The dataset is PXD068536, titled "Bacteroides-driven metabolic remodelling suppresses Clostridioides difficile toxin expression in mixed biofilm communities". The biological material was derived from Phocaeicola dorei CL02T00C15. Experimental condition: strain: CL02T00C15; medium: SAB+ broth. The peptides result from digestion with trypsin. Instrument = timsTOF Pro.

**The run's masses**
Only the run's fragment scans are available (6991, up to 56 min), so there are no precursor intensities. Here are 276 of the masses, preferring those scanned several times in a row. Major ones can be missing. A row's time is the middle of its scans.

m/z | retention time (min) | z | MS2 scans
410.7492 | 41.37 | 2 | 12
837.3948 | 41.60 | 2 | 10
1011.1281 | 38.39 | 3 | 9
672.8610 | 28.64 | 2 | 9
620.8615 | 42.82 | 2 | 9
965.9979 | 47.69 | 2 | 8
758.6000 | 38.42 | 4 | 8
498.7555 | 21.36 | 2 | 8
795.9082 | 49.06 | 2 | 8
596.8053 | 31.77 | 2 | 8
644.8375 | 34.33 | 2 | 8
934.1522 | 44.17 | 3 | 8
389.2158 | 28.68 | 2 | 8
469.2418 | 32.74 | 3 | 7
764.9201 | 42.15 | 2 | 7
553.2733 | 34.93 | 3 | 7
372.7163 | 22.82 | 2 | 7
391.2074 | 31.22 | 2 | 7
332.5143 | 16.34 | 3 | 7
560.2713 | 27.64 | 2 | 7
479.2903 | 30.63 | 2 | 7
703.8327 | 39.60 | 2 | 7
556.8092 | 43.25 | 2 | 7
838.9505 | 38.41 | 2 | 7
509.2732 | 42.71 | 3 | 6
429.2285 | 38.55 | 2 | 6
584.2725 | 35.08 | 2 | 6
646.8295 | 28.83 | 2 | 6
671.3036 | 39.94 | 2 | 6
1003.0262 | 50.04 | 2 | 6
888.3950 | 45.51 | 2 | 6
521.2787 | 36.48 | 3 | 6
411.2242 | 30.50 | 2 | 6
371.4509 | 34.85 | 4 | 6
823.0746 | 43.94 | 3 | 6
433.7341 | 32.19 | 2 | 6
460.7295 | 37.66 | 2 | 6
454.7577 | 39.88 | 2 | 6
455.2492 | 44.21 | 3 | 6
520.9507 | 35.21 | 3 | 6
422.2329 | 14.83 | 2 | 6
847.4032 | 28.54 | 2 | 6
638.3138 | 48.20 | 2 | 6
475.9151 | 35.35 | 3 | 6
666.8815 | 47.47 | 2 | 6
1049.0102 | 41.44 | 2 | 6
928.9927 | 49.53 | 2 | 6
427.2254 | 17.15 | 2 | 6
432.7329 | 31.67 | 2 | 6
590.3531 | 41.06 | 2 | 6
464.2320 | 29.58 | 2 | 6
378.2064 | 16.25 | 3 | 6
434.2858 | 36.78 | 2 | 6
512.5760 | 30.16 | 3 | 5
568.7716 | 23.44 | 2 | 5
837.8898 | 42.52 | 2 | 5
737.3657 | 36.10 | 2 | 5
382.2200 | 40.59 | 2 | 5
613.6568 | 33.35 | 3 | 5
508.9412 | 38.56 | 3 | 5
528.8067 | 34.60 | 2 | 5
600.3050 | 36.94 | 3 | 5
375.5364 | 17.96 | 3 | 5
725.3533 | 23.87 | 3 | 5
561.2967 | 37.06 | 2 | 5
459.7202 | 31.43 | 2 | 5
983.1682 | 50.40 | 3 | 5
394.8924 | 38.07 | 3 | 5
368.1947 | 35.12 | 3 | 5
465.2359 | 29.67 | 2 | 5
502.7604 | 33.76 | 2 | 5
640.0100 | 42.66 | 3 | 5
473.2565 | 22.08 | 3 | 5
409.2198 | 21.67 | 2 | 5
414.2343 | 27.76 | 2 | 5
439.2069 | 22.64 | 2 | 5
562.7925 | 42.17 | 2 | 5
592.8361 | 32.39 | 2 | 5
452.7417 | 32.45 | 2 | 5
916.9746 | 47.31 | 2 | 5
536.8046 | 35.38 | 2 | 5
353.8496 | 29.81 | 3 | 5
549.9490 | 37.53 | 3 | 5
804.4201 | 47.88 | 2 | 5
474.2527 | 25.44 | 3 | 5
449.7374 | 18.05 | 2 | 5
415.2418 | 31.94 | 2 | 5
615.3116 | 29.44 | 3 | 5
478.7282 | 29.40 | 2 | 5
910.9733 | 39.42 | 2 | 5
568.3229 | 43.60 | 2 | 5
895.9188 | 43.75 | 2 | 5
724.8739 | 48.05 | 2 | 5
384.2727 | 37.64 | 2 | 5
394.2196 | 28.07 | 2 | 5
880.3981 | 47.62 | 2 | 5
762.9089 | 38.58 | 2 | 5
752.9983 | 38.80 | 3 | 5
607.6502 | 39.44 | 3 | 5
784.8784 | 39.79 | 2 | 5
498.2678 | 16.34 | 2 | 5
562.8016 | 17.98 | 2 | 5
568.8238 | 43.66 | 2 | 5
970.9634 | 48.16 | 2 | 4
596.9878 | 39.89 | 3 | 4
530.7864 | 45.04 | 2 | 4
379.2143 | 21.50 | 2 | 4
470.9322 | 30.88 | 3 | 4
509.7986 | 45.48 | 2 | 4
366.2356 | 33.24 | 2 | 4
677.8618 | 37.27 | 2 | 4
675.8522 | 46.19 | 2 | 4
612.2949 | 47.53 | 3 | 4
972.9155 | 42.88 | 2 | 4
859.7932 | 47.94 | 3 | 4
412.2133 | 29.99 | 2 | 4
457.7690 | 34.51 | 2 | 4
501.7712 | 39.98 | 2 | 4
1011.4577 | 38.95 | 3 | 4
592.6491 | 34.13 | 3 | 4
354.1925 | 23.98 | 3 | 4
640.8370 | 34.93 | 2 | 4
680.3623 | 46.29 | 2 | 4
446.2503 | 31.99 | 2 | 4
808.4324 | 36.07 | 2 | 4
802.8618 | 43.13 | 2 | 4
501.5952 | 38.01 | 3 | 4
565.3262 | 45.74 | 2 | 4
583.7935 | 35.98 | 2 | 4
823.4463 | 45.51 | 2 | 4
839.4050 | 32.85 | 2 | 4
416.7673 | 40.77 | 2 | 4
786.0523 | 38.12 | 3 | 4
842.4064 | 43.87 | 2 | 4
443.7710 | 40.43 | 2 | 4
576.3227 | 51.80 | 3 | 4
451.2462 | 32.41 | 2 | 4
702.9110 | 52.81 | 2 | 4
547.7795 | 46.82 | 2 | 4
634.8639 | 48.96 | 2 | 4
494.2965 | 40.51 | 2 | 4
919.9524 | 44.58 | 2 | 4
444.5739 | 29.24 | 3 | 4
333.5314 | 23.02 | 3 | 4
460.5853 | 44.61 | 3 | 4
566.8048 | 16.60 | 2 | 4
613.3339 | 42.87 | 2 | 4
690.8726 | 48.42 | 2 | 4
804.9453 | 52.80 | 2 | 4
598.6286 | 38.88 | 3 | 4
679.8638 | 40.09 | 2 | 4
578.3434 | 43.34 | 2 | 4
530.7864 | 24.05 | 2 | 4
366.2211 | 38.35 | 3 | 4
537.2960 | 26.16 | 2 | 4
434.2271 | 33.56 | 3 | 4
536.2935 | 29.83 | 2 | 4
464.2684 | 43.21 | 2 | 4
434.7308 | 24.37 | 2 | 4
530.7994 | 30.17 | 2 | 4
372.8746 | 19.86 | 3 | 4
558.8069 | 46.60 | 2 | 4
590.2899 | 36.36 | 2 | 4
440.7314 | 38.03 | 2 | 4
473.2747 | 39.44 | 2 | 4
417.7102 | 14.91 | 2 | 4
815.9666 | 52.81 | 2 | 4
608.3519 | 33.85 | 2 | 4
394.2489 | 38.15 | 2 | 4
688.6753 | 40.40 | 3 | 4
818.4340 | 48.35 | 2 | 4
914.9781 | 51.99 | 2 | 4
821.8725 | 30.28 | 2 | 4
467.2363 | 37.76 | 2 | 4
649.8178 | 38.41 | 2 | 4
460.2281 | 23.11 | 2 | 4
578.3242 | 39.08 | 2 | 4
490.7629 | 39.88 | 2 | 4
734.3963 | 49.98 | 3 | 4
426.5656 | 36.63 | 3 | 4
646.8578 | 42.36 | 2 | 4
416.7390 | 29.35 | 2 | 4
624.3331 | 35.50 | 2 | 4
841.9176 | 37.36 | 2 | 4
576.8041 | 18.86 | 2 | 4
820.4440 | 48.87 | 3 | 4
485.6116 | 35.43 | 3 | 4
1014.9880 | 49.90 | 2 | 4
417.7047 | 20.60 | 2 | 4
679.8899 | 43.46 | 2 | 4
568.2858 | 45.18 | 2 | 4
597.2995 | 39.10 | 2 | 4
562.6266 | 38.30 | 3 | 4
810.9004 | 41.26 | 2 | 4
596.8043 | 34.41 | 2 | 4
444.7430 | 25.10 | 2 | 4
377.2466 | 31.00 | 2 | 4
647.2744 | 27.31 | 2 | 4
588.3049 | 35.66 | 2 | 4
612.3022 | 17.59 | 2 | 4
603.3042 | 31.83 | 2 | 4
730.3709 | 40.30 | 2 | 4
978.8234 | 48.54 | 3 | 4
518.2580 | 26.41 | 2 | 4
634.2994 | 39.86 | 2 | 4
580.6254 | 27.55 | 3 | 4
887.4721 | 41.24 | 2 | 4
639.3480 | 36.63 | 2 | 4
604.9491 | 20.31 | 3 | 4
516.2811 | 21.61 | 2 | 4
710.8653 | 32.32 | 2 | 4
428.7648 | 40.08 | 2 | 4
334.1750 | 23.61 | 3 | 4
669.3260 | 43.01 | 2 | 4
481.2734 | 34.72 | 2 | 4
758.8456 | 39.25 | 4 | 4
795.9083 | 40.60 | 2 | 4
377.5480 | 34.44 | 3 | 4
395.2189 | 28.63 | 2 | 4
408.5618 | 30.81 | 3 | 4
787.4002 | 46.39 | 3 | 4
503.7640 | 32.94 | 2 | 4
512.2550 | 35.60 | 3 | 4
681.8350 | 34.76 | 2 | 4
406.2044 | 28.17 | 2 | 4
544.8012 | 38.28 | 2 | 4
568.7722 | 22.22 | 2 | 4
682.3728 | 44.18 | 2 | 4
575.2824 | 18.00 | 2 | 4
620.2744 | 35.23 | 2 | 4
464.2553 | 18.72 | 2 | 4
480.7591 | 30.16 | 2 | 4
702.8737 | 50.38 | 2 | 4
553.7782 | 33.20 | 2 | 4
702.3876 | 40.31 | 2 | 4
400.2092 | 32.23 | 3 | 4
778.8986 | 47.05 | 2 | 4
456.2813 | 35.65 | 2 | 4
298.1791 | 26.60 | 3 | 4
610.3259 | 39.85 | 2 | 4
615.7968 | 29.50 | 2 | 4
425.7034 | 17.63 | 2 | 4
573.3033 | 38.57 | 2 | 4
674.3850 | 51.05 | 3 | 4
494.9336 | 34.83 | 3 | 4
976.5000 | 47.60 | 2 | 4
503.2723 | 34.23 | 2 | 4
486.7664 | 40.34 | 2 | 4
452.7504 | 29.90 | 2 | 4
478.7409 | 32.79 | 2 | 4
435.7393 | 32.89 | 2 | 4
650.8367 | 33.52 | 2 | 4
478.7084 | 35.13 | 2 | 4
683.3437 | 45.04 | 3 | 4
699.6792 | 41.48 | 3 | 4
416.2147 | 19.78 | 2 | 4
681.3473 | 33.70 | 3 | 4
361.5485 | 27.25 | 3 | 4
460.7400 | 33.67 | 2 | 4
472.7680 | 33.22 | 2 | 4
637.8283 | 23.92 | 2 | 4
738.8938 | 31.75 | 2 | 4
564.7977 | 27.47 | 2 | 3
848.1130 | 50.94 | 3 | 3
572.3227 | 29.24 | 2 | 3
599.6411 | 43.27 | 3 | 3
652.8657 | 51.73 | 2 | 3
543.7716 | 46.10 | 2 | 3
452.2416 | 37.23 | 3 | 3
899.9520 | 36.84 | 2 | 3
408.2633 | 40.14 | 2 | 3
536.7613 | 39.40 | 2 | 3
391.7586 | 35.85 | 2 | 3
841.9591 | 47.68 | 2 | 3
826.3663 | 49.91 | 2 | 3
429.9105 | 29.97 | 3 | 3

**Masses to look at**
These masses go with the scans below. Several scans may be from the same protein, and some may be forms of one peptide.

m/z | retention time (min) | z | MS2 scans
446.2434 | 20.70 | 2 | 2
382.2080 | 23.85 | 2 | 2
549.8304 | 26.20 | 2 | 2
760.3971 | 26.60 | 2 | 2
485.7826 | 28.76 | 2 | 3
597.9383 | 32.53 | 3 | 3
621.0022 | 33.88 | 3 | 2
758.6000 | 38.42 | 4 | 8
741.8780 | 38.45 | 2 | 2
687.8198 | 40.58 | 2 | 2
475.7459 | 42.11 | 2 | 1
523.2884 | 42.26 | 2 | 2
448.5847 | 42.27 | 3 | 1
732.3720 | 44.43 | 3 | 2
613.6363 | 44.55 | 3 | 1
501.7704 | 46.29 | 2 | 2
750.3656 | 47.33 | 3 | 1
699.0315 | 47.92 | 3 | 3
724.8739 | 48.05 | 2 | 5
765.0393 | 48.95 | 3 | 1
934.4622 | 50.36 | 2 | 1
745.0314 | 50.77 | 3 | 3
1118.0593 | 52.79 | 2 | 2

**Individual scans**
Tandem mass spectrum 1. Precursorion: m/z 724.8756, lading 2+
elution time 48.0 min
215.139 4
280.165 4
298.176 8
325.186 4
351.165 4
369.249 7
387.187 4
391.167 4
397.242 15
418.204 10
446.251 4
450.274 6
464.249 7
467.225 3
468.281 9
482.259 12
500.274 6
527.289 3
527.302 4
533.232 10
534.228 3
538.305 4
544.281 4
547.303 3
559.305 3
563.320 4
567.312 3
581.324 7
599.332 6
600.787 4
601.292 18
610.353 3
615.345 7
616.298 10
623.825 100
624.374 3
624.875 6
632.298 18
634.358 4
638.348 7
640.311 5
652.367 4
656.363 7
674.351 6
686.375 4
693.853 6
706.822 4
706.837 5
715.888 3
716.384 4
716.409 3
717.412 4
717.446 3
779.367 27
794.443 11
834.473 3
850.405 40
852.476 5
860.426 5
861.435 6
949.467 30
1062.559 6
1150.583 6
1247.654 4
Peptide: TTPSIVAFVDGGER (almost certain, 99%)
Protein: Chaperone protein DnaK (dnaK, A0A076IPJ1)
Fragment annotation:
280.17 internal-PSI-H2O
298.18 internal-PSI
387.19 b4
397.24 internal-PSIV
418.20 y4
468.28 internal-PSIVA
482.26 b5-H2O
500.27 b5
533.23 y5
581.32 b6-H2O
599.33 b6
615.35 internal-PSIVAF
623.83 y12++
632.30 y6
652.37 b7-H2O
674.35 y13++
779.37 y7
850.41 y8
949.47 y9
1062.56 y10

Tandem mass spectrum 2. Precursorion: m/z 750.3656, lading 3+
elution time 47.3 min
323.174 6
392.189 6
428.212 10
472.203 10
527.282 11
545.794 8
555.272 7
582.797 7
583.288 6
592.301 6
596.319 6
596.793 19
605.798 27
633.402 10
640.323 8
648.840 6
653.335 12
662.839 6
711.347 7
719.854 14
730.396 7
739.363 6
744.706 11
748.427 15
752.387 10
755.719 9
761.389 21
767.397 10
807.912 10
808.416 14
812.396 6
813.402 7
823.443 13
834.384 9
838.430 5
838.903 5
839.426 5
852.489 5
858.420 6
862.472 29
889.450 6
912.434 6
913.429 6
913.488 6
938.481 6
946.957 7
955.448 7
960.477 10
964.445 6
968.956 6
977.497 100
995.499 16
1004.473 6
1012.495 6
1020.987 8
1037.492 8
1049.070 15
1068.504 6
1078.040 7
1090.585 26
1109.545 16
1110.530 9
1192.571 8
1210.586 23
Peptide: IGADDYITKPFSM(+15.99)EELTFR (highly likely, 90%)
Protein: DNA-binding response regulator (CE91St7_00160, A0AA37KC78)
Fragment annotation:
472.20 b5
807.91 y13++
808.42 y13++ iso1
889.45 y14++
946.96 y15++
955.45 b17-H2O++
960.48 b9-NH3
964.45 b17++
977.50 b9
1004.47 y16++
1068.50 y18++

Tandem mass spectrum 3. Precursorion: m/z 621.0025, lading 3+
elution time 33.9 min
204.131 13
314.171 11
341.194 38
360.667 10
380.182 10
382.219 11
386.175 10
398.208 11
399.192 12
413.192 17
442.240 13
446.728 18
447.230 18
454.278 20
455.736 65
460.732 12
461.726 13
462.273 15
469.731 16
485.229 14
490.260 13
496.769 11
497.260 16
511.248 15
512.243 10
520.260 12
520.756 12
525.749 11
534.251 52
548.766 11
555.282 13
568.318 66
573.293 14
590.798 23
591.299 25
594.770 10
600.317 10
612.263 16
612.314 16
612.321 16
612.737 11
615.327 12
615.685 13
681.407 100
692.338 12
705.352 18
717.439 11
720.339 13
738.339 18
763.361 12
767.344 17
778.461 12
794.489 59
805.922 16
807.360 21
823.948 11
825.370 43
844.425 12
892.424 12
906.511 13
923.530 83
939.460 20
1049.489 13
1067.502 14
Peptide: HLKEDDSIEIINIHGK (almost certain, 99%)
Protein: DNA-binding response regulator (CE91St7_00160, A0AA37KC78)
Fragment annotation:
204.13 y2
341.19 y3
360.67 b6-H2O++
413.19 b7++
454.28 y4
460.73 b8-H2O++
462.27 y8++
469.73 b8++
525.75 b9-NH3++
534.25 b9++
568.32 y5
590.80 b10++
591.30 b10++ iso1
615.33 p-NH3+++
681.41 y6
720.34 b6-H2O
738.34 b6
794.49 y7
805.92 y14++
807.36 b7-H2O
825.37 b7
906.51 y8-NH3
923.53 y8
1049.49 b9-H2O
1067.50 b9

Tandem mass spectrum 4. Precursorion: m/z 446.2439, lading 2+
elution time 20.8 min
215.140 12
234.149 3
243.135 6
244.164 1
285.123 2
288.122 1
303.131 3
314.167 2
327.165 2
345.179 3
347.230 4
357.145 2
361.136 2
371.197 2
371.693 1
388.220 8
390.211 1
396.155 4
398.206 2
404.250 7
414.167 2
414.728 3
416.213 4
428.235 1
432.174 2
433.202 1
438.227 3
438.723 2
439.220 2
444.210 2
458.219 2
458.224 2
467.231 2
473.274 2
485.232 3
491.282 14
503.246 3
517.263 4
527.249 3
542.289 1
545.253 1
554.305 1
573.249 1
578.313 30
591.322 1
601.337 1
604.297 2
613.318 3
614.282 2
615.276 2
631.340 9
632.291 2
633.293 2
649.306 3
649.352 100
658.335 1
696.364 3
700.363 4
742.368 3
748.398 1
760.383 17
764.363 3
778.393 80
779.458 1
Peptide: IEASSGLSK (almost certain, 99%)
Protein: Chaperone protein DnaK (dnaK, A0A076IPJ1)
Fragment annotation:
215.14 a2
234.15 y2
243.14 b2
303.13 internal-ASSG
314.17 b3
345.18 internal-SSGL
347.23 y3
404.25 y4
473.27 y5-H2O
491.28 y5
517.26 a6
527.25 b6-H2O
545.25 b6
578.31 y6
631.34 y7-H2O
649.35 y7
658.34 b7
760.38 y8-H2O
778.39 y8

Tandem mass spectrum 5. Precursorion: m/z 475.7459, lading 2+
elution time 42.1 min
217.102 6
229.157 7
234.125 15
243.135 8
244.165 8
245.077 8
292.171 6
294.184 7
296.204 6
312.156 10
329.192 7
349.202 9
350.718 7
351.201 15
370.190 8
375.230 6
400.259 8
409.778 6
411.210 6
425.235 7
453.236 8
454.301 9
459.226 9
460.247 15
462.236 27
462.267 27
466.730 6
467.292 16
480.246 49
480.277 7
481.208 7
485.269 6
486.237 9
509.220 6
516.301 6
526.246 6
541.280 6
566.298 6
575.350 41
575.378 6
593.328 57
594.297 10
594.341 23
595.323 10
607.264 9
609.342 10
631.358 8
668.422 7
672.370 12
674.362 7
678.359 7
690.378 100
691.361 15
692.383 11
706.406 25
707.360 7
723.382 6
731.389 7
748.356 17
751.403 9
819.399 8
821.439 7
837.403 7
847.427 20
Peptide: EDILEGFK (almost certain, 99%)
Protein: DNA-binding response regulator (CE91St7_00160, A0AA37KC78)
Fragment annotation:
245.08 b2
294.18 y2
351.20 y3
453.24 b4-H2O
462.24 y4-H2O
480.25 y4
593.33 y5
706.41 y6
821.44 y7

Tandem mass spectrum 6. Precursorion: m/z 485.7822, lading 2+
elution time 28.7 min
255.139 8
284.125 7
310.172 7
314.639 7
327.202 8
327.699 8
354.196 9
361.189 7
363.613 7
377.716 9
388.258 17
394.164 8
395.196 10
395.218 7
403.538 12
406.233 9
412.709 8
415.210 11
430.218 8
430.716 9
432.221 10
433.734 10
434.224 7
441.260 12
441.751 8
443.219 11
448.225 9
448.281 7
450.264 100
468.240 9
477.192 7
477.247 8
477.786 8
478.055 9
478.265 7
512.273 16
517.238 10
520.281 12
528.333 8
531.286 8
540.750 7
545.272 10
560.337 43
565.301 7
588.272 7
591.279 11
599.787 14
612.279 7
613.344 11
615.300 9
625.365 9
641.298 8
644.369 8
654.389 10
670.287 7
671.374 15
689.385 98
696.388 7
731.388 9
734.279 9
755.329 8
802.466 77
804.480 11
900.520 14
Peptide: APIETALQK (almost certain, 99%)
Protein: Chaperone protein DnaK (dnaK, A0A076IPJ1)
Fragment annotation:
388.26 y3
441.26 y8-H2O++
441.75 y8-NH3++
450.26 y8++
512.27 b5
560.34 y5
565.30 b6-H2O
671.37 y6-H2O
689.39 y6
696.39 b7
802.47 y7

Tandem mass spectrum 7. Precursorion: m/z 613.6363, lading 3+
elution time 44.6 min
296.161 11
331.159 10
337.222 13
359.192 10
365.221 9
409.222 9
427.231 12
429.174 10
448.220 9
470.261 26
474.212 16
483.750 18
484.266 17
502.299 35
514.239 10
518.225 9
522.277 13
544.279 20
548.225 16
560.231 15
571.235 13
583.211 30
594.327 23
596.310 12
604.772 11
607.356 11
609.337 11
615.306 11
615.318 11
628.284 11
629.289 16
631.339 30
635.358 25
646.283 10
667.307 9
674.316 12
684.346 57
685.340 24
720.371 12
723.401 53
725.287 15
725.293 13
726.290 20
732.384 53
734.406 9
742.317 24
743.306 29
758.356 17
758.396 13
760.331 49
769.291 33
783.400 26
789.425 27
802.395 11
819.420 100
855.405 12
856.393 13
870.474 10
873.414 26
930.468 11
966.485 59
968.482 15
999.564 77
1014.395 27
Peptide: LNQADSMIFSTENQLK (almost certain, 99%)
Protein: Chaperone protein DnaK (dnaK, A0A076IPJ1)
Fragment annotation:
409.22 b4-H2O
427.23 b4
429.17 internal-NQAD
483.75 y8++
502.30 y4
629.29 b6
631.34 y5
732.38 y6
742.32 b7-H2O
743.31 b7-NH3
760.33 b7
802.40 y7-NH3
819.42 y7
855.41 b8-H2O
856.39 b8-NH3
873.41 b8
966.49 y8

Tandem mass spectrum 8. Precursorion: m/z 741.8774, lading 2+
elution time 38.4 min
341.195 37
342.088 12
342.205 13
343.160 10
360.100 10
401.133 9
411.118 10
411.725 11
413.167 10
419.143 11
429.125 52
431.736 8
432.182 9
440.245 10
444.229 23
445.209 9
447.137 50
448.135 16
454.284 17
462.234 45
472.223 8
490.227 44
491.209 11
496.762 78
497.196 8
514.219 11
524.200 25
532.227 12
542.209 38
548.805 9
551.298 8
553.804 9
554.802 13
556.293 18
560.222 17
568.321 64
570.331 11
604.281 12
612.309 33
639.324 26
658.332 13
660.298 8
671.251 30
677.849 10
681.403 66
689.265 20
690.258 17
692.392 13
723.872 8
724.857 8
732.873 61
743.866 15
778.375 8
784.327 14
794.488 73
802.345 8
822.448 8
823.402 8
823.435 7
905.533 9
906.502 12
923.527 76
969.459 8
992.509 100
Relative to scan 3, the neutral mass is about 378.25 Da lighter. Recurring here: that scan's y3, y4, y5, y6, y7 and y8. Shifted by that mass: scan 3's b6 to 360.10 (b3 here), b9 to 689.27 (b6 here).
Peptide: EDDSIEIINIHGK (almost certain, 99%)
Protein: DNA-binding response regulator (CE91St7_00160, A0AA37KC78)
Fragment annotation:
341.20 y3
342.09 b3-H2O
360.10 b3
419.14 a4
429.13 b4-H2O
447.14 b4
454.28 y4
532.23 a5
542.21 b5-H2O
551.30 y5-NH3
560.22 b5
568.32 y5
660.30 b12-NH3++
671.25 b6-H2O
681.40 y6
689.27 b6
732.87 p-H2O++
784.33 b7-H2O
794.49 y7
802.35 b7
905.53 y8-H2O
906.50 y8-NH3
923.53 y8

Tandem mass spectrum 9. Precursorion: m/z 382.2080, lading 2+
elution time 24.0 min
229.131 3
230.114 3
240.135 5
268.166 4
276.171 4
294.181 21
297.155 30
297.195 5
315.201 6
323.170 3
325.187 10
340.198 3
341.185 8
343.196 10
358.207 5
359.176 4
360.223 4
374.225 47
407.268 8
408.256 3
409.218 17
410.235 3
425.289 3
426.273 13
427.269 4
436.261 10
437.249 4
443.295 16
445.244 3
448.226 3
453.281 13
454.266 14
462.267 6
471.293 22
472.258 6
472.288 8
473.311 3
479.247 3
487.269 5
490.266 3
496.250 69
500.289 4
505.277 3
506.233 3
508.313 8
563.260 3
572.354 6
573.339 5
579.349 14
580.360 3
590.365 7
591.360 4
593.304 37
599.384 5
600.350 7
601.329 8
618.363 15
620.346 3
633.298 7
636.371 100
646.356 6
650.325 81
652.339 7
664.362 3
Peptide: LGPSYAR (almost certain, 98%)
Protein: Lipoprotein (E1J06_13170, A0AAX2R576)
Fragment annotation:
229.13 y2-NH3
268.17 b3
297.16 y5++
409.22 y3
496.25 y4
593.30 y5
633.30 y6-NH3
650.33 y6

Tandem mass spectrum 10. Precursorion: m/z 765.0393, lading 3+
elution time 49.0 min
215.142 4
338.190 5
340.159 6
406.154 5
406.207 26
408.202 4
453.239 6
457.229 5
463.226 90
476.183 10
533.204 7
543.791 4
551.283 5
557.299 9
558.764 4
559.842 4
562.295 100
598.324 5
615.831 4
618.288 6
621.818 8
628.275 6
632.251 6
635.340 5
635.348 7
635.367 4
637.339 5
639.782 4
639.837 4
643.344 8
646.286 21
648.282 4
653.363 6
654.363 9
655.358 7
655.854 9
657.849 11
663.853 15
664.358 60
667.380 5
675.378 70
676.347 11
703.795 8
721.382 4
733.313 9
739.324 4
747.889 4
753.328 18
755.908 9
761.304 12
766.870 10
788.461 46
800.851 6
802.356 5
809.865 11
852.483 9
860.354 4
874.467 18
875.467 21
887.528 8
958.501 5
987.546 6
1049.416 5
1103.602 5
Peptide: AMSDAGLSNSDIDEVILVGGSSR (almost certain, 99%)
Protein: Chaperone protein DnaK (dnaK, A0A076IPJ1)
Fragment annotation:
338.19 y7++
406.21 y4
457.23 internal-IDEV
463.23 y5
476.18 b5
533.20 b6
557.30 y11-H2O++
562.30 y6
618.29 a7
628.28 b7-H2O
646.29 b7
675.38 y7
733.31 b8
788.46 y8
887.53 y9
1049.42 b11

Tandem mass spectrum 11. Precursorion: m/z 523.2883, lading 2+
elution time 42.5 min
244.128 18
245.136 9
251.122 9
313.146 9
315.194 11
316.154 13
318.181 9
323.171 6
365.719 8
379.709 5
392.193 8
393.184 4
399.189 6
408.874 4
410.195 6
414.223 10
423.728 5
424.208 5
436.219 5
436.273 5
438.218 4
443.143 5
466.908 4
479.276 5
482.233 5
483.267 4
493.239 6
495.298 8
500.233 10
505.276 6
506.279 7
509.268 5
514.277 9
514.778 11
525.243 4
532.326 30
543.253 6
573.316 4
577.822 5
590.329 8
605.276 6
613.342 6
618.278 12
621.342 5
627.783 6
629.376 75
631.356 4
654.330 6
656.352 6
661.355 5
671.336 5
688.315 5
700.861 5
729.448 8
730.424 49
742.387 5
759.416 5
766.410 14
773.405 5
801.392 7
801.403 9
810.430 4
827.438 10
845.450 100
Peptide: SIDTPPFIR (almost certain, 99%)
Protein: Lipoprotein (E1J06_13170, A0AAX2R576)
Fragment annotation:
315.19 y5++
316.15 b3
365.72 y6++
399.19 b4-H2O
414.22 y7-H2O++
514.28 p-H2O++
514.78 p-NH3++
532.33 y4
629.38 y5
730.42 y6
827.44 y7-H2O
845.45 y7

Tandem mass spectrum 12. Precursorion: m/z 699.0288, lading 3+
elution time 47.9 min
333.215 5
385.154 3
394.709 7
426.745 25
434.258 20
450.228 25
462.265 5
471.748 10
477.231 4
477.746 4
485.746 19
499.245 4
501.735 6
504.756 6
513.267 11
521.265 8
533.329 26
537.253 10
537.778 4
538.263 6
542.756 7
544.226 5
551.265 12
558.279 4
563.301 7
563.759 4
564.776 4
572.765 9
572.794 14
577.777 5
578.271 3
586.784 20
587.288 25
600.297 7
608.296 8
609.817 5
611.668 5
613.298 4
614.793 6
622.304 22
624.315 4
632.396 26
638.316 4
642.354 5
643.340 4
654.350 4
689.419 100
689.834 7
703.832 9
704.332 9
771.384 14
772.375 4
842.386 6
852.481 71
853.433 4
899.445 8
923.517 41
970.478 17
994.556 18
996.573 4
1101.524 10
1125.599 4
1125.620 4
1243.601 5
Peptide: VKEGDLEQAMAAYGVVTSVK (almost certain, 99%)
Protein: RNA-binding protein (F2Y51_19880, A0A4Q5HNJ4)
Fragment annotation:
333.22 y3
426.75 y8++
434.26 y4
450.23 b8++
462.27 y9++
477.23 b9-NH3++
485.75 b9++
533.33 y5
542.76 b10-NH3++
551.27 b10++
563.30 y11++
577.78 b11-H2O++
578.27 b11-NH3++
586.78 b11++
587.29 b11++ iso1
613.30 b12-H2O++
622.30 b12++
632.40 y6
642.35 b6
689.42 y7
703.83 b13++
704.33 b13++ iso1
771.38 b7
852.48 y8
899.45 b8
923.52 y9
970.48 b9
994.56 y10
1101.52 b10
1125.60 y11
1243.60 b12

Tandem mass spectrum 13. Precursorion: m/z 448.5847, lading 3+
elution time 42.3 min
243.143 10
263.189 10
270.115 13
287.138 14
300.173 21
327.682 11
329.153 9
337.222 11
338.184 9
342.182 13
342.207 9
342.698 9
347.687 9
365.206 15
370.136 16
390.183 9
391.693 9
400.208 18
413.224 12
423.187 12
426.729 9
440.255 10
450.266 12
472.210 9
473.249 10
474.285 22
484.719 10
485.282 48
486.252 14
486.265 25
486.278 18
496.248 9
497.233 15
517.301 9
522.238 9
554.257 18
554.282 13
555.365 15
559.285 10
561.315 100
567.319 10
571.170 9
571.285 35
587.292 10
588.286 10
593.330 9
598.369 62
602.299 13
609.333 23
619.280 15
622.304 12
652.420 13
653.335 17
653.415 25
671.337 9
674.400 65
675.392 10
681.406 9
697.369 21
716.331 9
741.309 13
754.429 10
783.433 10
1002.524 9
Peptide: VNKNDVLSIWR (almost certain, 99%)
Protein: Lipoprotein (E1J06_13170, A0AAX2R576)
Fragment annotation:
426.73 b8-H2O++
474.29 y3
554.26 b5-NH3
561.32 y4
571.29 b5
653.34 b6-NH3
674.40 y5
783.43 b7

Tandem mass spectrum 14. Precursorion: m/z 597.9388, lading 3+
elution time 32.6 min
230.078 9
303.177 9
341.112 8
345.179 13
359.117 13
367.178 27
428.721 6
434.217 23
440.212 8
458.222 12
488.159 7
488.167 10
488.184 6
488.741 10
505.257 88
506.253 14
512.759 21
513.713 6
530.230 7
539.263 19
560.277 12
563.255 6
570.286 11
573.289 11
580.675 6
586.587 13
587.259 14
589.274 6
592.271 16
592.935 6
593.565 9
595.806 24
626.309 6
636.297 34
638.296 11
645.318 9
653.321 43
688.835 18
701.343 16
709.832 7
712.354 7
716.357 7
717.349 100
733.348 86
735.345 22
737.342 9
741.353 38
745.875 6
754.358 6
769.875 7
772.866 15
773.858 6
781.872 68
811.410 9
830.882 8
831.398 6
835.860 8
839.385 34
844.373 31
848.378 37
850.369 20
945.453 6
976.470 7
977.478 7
Peptide: NDEGADLTKDPMAMQR (almost certain, 99%)
Protein: Chaperone protein DnaK (dnaK, A0A076IPJ1)
Fragment annotation:
230.08 b2
303.18 y2
341.11 b3-H2O
345.18 internal-TKD
359.12 b3
367.18 y6++
434.22 y3
488.74 y8++
505.26 y4
530.23 b10++
539.26 y9++
592.27 p-NH3+++
595.81 y10++
636.30 y5
653.32 y11++
688.84 y12++
717.35 y13++
733.35 y6
772.87 y14-H2O++
781.87 y14++
830.88 y15-NH3++
839.39 y15++
848.38 y7
976.47 y8
977.48 y8 iso1

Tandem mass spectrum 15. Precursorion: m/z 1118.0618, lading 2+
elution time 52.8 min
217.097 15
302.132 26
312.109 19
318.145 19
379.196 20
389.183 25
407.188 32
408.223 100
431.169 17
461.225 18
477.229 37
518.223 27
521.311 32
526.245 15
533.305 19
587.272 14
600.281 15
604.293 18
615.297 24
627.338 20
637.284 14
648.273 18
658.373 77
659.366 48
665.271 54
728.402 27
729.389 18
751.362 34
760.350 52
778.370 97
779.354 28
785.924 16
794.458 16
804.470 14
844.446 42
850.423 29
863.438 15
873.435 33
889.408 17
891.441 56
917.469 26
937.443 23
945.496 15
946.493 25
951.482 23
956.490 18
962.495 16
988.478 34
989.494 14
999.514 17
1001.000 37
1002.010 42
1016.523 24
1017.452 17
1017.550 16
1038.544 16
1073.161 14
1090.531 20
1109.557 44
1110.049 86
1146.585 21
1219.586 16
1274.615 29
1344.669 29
Peptide: YATAEELLAQEATWHIFNK (almost certain, 99%)
Protein: Lipoprotein (E1J06_13170, A0AAX2R576)
Fragment annotation:
217.10 b2-H2O
302.13 internal-TAE
318.15 b3-H2O
379.20 a4
389.18 b4-H2O
407.19 b4
408.22 y3
518.22 b5-H2O
521.31 y4
637.28 a6
658.37 y5
665.27 b6
729.39 y12++
760.35 b7-H2O
778.37 b7
785.92 y13++
844.45 y6
873.44 b8-H2O
891.44 b8
945.50 y7
962.50 b9
999.51 y8-NH3
1001.00 y17++
1016.52 y8
1090.53 b10
1109.56 p-NH3++
1110.05 p-NH3++ iso1
1219.59 b11
1344.67 y11

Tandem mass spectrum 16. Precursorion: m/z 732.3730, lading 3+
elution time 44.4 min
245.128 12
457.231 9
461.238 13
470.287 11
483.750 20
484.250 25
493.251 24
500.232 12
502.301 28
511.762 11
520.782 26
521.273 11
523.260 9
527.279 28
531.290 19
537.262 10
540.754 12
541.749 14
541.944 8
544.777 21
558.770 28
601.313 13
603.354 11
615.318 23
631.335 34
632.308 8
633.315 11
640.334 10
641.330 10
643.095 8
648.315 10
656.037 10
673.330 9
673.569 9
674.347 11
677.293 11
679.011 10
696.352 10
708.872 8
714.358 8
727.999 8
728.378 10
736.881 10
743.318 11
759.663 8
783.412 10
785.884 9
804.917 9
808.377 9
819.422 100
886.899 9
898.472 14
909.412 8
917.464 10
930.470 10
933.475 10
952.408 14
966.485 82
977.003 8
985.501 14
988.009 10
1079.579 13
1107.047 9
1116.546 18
Relative to scan 7, the neutral mass is about 356.21 Da heavier. Recurring here: that scan's y4, y5, y7, y8 and y8++. Shifted by that mass: scan 7's b6 to 985.50 (b9 here), b7 to 1116.55 (b10 here).
Peptide: IDKLNQADSMIFSTENQLK (highly likely, 90%)
Protein: Chaperone protein DnaK (dnaK, A0A076IPJ1)
Fragment annotation:
483.75 y8++
484.25 b9-H2O++
493.25 b9++
502.30 y4
531.29 y9-H2O++
558.77 b10++
615.32 b11++
631.34 y5
819.42 y7
898.47 b8
966.49 y8
985.50 b9
1079.58 y9
1116.55 b10

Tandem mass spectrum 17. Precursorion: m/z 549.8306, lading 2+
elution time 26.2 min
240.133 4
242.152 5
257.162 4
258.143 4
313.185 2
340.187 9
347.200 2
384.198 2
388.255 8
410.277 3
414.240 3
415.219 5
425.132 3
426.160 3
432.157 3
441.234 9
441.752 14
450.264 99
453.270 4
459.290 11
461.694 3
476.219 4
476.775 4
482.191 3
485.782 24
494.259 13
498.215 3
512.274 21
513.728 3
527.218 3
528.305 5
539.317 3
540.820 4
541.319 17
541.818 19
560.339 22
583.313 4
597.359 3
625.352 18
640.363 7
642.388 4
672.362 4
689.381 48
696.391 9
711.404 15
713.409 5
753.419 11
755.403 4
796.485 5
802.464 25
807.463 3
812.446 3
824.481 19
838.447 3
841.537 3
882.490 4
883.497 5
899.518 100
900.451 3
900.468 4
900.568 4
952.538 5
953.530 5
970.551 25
Relative to scan 6, the neutral mass is about 128.10 Da heavier. Recurring here: scan 6's y3, y5, y6, y7 and y8++. Shifted by that mass: that scan's b5 to 640.36 (b6 here), b7 to 824.48 (b8 here).
Peptide: KAPIETALQK (almost certain, 99%)
Protein: Chaperone protein DnaK (dnaK, A0A076IPJ1)
Fragment annotation:
257.16 y2-H2O
258.14 y2-NH3
313.19 internal-ALQ
340.19 internal-PIE
347.20 b7-H2O++
388.26 y3
410.28 b4
415.22 internal-IETA
441.23 internal-PIET
441.75 y8-NH3++
450.26 y8++
459.29 y4
476.78 b9++
485.78 y9++
539.32 b5
540.82 p-H2O++
541.32 p-NH3++
541.82 p-NH3++ iso1
560.34 y5
625.35 internal-PIETAL
640.36 b6
672.36 y6-NH3
689.38 y6
711.40 b7
796.49 a8
802.46 y7
807.46 b8-NH3
824.48 b8
882.49 y8-NH3
883.50 y8-NH3 iso1
899.52 y8
952.54 b9
953.53 y9-NH3
970.55 y9

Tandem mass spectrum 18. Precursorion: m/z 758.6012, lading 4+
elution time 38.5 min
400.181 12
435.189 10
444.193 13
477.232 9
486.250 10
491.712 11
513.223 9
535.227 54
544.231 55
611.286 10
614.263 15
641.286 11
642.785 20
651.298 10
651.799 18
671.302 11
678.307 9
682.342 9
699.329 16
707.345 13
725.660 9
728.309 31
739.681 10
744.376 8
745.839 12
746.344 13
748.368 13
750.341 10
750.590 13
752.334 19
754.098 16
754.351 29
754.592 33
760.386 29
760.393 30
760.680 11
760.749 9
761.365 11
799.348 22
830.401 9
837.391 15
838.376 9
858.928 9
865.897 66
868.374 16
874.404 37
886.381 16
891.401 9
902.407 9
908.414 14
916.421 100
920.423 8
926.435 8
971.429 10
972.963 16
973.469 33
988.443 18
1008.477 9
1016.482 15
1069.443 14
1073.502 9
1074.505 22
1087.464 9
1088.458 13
Peptide: unknown

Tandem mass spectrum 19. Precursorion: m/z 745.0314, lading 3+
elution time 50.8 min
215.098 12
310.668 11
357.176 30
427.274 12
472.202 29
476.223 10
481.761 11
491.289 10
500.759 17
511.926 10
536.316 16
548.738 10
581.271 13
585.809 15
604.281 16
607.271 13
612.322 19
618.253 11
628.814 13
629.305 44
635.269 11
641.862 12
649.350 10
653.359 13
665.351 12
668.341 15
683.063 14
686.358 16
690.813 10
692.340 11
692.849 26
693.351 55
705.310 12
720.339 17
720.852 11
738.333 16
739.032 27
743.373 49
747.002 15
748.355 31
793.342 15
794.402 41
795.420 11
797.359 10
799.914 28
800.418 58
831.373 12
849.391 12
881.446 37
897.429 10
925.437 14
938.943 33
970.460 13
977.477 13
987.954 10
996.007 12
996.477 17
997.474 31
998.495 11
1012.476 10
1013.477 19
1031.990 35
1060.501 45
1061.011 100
Relative to scan 2, this peptide measures about 16.00 Da lighter. The peaks in common include scan 2's b5 and b9. Shifted by that mass, divided by the ion's charge: that scan's y13++ to 799.91, y14++ to 881.45, y15++ to 938.94, y16++ to 996.48, y18++ to 1060.50.
Peptide: IGADDYITKPFSMEELTFR (almost certain, 99%)
Protein: DNA-binding response regulator (CE91St7_00160, A0AA37KC78)
Fragment annotation:
357.18 b4
472.20 b5
536.32 y4
607.27 a6
628.81 y10++
635.27 b6
665.35 y5
692.85 y11++
720.34 b13++
739.03 p-H2O+++
743.37 y12++
748.36 b7
794.40 y6
799.91 y13++
831.37 b8-H2O
849.39 b8
881.45 y14++
897.43 b16-NH3++
925.44 y7
938.94 y15++
977.48 b9
987.95 y16-NH3++
996.48 y16++
1012.48 y8
1031.99 y17++
1060.50 y18++
1061.01 y18++ iso1

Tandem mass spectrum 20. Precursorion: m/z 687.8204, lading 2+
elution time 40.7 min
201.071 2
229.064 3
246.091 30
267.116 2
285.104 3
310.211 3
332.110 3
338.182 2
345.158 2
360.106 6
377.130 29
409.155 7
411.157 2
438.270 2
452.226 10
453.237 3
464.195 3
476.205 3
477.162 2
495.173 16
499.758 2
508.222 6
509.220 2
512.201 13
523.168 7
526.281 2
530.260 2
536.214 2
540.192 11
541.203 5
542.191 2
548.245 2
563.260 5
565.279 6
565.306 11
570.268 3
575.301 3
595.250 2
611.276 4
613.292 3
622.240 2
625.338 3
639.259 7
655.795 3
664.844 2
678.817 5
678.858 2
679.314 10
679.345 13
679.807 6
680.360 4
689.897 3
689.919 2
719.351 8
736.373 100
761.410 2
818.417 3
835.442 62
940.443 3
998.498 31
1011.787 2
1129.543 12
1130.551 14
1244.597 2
Peptide: MNMYVGNLNYR (almost certain, 99%)
Protein: RNA-binding protein (F2Y51_19880, A0A4Q5HNJ4)
Fragment annotation:
229.06 b2-NH3
246.09 b2
338.18 y2
360.11 b3-NH3
377.13 b3
409.16 internal-NMY
452.23 y3
499.76 y8++
508.22 internal-NMYV
512.20 a4
523.17 b4-NH3
540.19 b4
565.28 y9++
565.31 y4
622.24 b5-NH3
639.26 b5
678.82 p-H2O++
679.31 p-NH3++
679.35 y5
719.35 y6-NH3
736.37 y6
818.42 y7-NH3
835.44 y7
998.50 y8
1129.54 y9
1130.55 y9 iso1

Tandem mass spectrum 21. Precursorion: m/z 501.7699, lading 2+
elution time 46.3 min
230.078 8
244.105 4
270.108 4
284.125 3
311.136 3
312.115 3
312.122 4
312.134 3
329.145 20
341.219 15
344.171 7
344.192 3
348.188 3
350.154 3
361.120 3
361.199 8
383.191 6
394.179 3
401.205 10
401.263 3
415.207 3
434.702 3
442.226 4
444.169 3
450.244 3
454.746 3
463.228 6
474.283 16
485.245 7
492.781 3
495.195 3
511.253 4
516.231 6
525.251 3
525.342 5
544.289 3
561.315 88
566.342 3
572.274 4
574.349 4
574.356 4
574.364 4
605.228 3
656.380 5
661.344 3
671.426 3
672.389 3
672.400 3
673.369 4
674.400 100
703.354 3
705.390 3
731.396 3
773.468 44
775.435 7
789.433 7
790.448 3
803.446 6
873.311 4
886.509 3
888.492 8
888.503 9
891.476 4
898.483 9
Relative to scan 13, the neutral mass is about 341.21 Da lighter. Shared peaks include scan 13's y3, y4 and y5. Shifted by that mass: scan 13's b5 to 230.08 (b2 here), b7 to 442.23 (b4 here).
Peptide: NDVLSIWR (almost certain, 99%)
Protein: Lipoprotein (E1J06_13170, A0AAX2R576)
Fragment annotation:
230.08 b2
311.14 b3-H2O
312.12 b3-NH3
329.15 b3
344.17 y2-NH3
361.20 y2
442.23 b4
474.28 y3
511.25 b5-H2O
544.29 y4-NH3
561.32 y4
674.40 y5
773.47 y6
888.49 y7

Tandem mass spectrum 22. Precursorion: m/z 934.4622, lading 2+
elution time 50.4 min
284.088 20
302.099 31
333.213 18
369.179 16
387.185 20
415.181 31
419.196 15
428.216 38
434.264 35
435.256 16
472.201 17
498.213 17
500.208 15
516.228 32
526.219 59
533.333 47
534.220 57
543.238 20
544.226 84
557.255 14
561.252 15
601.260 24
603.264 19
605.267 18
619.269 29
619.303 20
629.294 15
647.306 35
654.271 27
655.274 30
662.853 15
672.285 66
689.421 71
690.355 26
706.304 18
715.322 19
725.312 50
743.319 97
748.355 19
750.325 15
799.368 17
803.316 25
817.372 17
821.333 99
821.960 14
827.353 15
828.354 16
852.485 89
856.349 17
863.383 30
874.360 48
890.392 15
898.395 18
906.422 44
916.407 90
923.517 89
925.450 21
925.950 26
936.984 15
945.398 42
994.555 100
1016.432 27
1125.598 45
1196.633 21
Relative to scan 12, this peptide measures about 227.15 Da lighter. Shared peaks include that scan's y3, y4, y5, y7, y8, y9, y10 and y11. Shifted by that mass: that scan's b7 to 544.23 (b5 here), b8 to 672.29 (b6 here), b9 to 743.32 (b7 here), b10 to 874.36 (b8 here), b12 to 1016.43 (b10 here).
Peptide: EGDLEQAMAAYGVVTSVK (almost certain, 99%)
Protein: RNA-binding protein (F2Y51_19880, A0A4Q5HNJ4)
Fragment annotation:
284.09 b3-H2O
302.10 b3
333.21 y3
387.19 a4
415.18 b4
434.26 y4
516.23 a5
526.22 b5-H2O
533.33 y5
544.23 b5
654.27 b6-H2O
662.85 y13++
672.29 b6
689.42 y7
715.32 a7
725.31 b7-H2O
743.32 b7
852.49 y8
856.35 b8-H2O
874.36 b8
923.52 y9
925.45 p-H2O++
925.95 p-NH3++
945.40 b9
994.56 y10
1016.43 b10
1125.60 y11
1196.63 y12

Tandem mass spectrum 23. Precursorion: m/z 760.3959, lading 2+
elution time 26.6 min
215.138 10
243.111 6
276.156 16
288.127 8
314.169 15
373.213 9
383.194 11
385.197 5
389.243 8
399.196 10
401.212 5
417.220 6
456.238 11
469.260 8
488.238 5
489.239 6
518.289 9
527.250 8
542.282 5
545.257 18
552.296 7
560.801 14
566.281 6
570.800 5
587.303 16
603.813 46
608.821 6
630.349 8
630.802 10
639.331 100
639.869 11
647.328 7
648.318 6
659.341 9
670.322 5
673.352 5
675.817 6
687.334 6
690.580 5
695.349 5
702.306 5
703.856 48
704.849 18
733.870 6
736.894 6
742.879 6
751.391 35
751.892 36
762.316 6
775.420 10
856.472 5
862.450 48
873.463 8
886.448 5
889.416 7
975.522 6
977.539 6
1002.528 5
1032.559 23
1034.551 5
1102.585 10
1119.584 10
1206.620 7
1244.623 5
Compared with scan 4, the neutral mass is about 628.30 Da heavier. Shared peaks include scan 4's b3 and b6. Moved by the same mass: scan 4's y2 to 862.45 (y7 here), y3 to 975.52 (y8 here), y4 to 1032.56 (y9 here), y5 to 1119.58 (y10 here), y6 to 1206.62 (y11 here).
Peptide: IEASSGLSKEEIEK (almost certain, 99%)
Protein: Chaperone protein DnaK (dnaK, A0A076IPJ1)
Fragment annotation:
215.14 a2
276.16 y2
314.17 b3
383.19 b4-H2O
389.24 y3
488.24 b5
518.29 y4
527.25 b6-H2O
545.26 b6
566.28 b11++
603.81 y11++
639.33 y12++
647.33 y5
687.33 b13++
695.35 y13-NH3++
703.86 y13++
751.39 p-H2O++
751.89 p-NH3++
775.42 y6
862.45 y7
873.46 b9
975.52 y8
1002.53 b10
1032.56 y9
1119.58 y10
1206.62 y11
1244.62 b12

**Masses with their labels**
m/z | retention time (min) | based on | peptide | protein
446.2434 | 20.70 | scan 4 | IEASSGLSK | dnaK
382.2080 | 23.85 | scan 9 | LGPSYAR | Lipoprotein (A0AAX2R576)
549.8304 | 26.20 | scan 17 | KAPIETALQK | dnaK
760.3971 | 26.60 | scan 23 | IEASSGLSKEEIEK | dnaK
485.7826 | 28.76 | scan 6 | APIETALQK | dnaK
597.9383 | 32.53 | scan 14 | NDEGADLTKDPMAMQR | dnaK
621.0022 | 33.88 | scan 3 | HLKEDDSIEIINIHGK | DNA-binding response regulator (A0AA37KC78)
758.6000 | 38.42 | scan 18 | unknown | -
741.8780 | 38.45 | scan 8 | EDDSIEIINIHGK | DNA-binding response regulator (A0AA37KC78)
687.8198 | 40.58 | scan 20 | MNMYVGNLNYR | RNA-binding protein (A0A4Q5HNJ4)
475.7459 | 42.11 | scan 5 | EDILEGFK | DNA-binding response regulator (A0AA37KC78)
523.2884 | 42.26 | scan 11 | SIDTPPFIR | Lipoprotein (A0AAX2R576)
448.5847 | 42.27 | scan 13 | VNKNDVLSIWR | Lipoprotein (A0AAX2R576)
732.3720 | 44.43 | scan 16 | IDKLNQADSMIFSTENQLK | dnaK
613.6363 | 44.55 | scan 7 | LNQADSMIFSTENQLK | dnaK
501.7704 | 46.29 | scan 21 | NDVLSIWR | Lipoprotein (A0AAX2R576)
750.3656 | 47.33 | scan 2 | IGADDYITKPFSM(+15.99)EELTFR | DNA-binding response regulator (A0AA37KC78)
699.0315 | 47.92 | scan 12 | VKEGDLEQAMAAYGVVTSVK | RNA-binding protein (A0A4Q5HNJ4)
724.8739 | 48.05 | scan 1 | TTPSIVAFVDGGER | dnaK
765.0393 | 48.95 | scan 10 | AMSDAGLSNSDIDEVILVGGSSR | dnaK
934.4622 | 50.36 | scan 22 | EGDLEQAMAAYGVVTSVK | RNA-binding protein (A0A4Q5HNJ4)
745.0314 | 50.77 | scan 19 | IGADDYITKPFSMEELTFR | DNA-binding response regulator (A0AA37KC78)
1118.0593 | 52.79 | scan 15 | YATAEELLAQEATWHIFNK | Lipoprotein (A0AAX2R576)

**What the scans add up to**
- Scans 1, 4, 6, 7, 10, 14, 16, 17 and 23: 9 peptides of Chaperone protein DnaK (dnaK, A0A076IPJ1). These scans cover residues 35-48, 240-255, 317-339, 495-508, 527-545 and 556-565 of its 639 residues.
- Scans 2, 3, 5, 8 and 19: 4 peptides of DNA-binding response regulator (CE91St7_00160, A0AA37KC78). These scans cover residues 92-118 and 210-225 of its 235 residues.
- Scans 9, 11, 13, 15 and 21: 5 peptides of Lipoprotein (E1J06_13170, A0AAX2R576). These scans cover residues 91-110, 182-200 and 325-331 of its 455 residues.
- Scans 12, 20 and 22: 3 peptides of RNA-binding protein (F2Y51_19880, A0A4Q5HNJ4). These scans cover residues 1-31 of its 81 residues.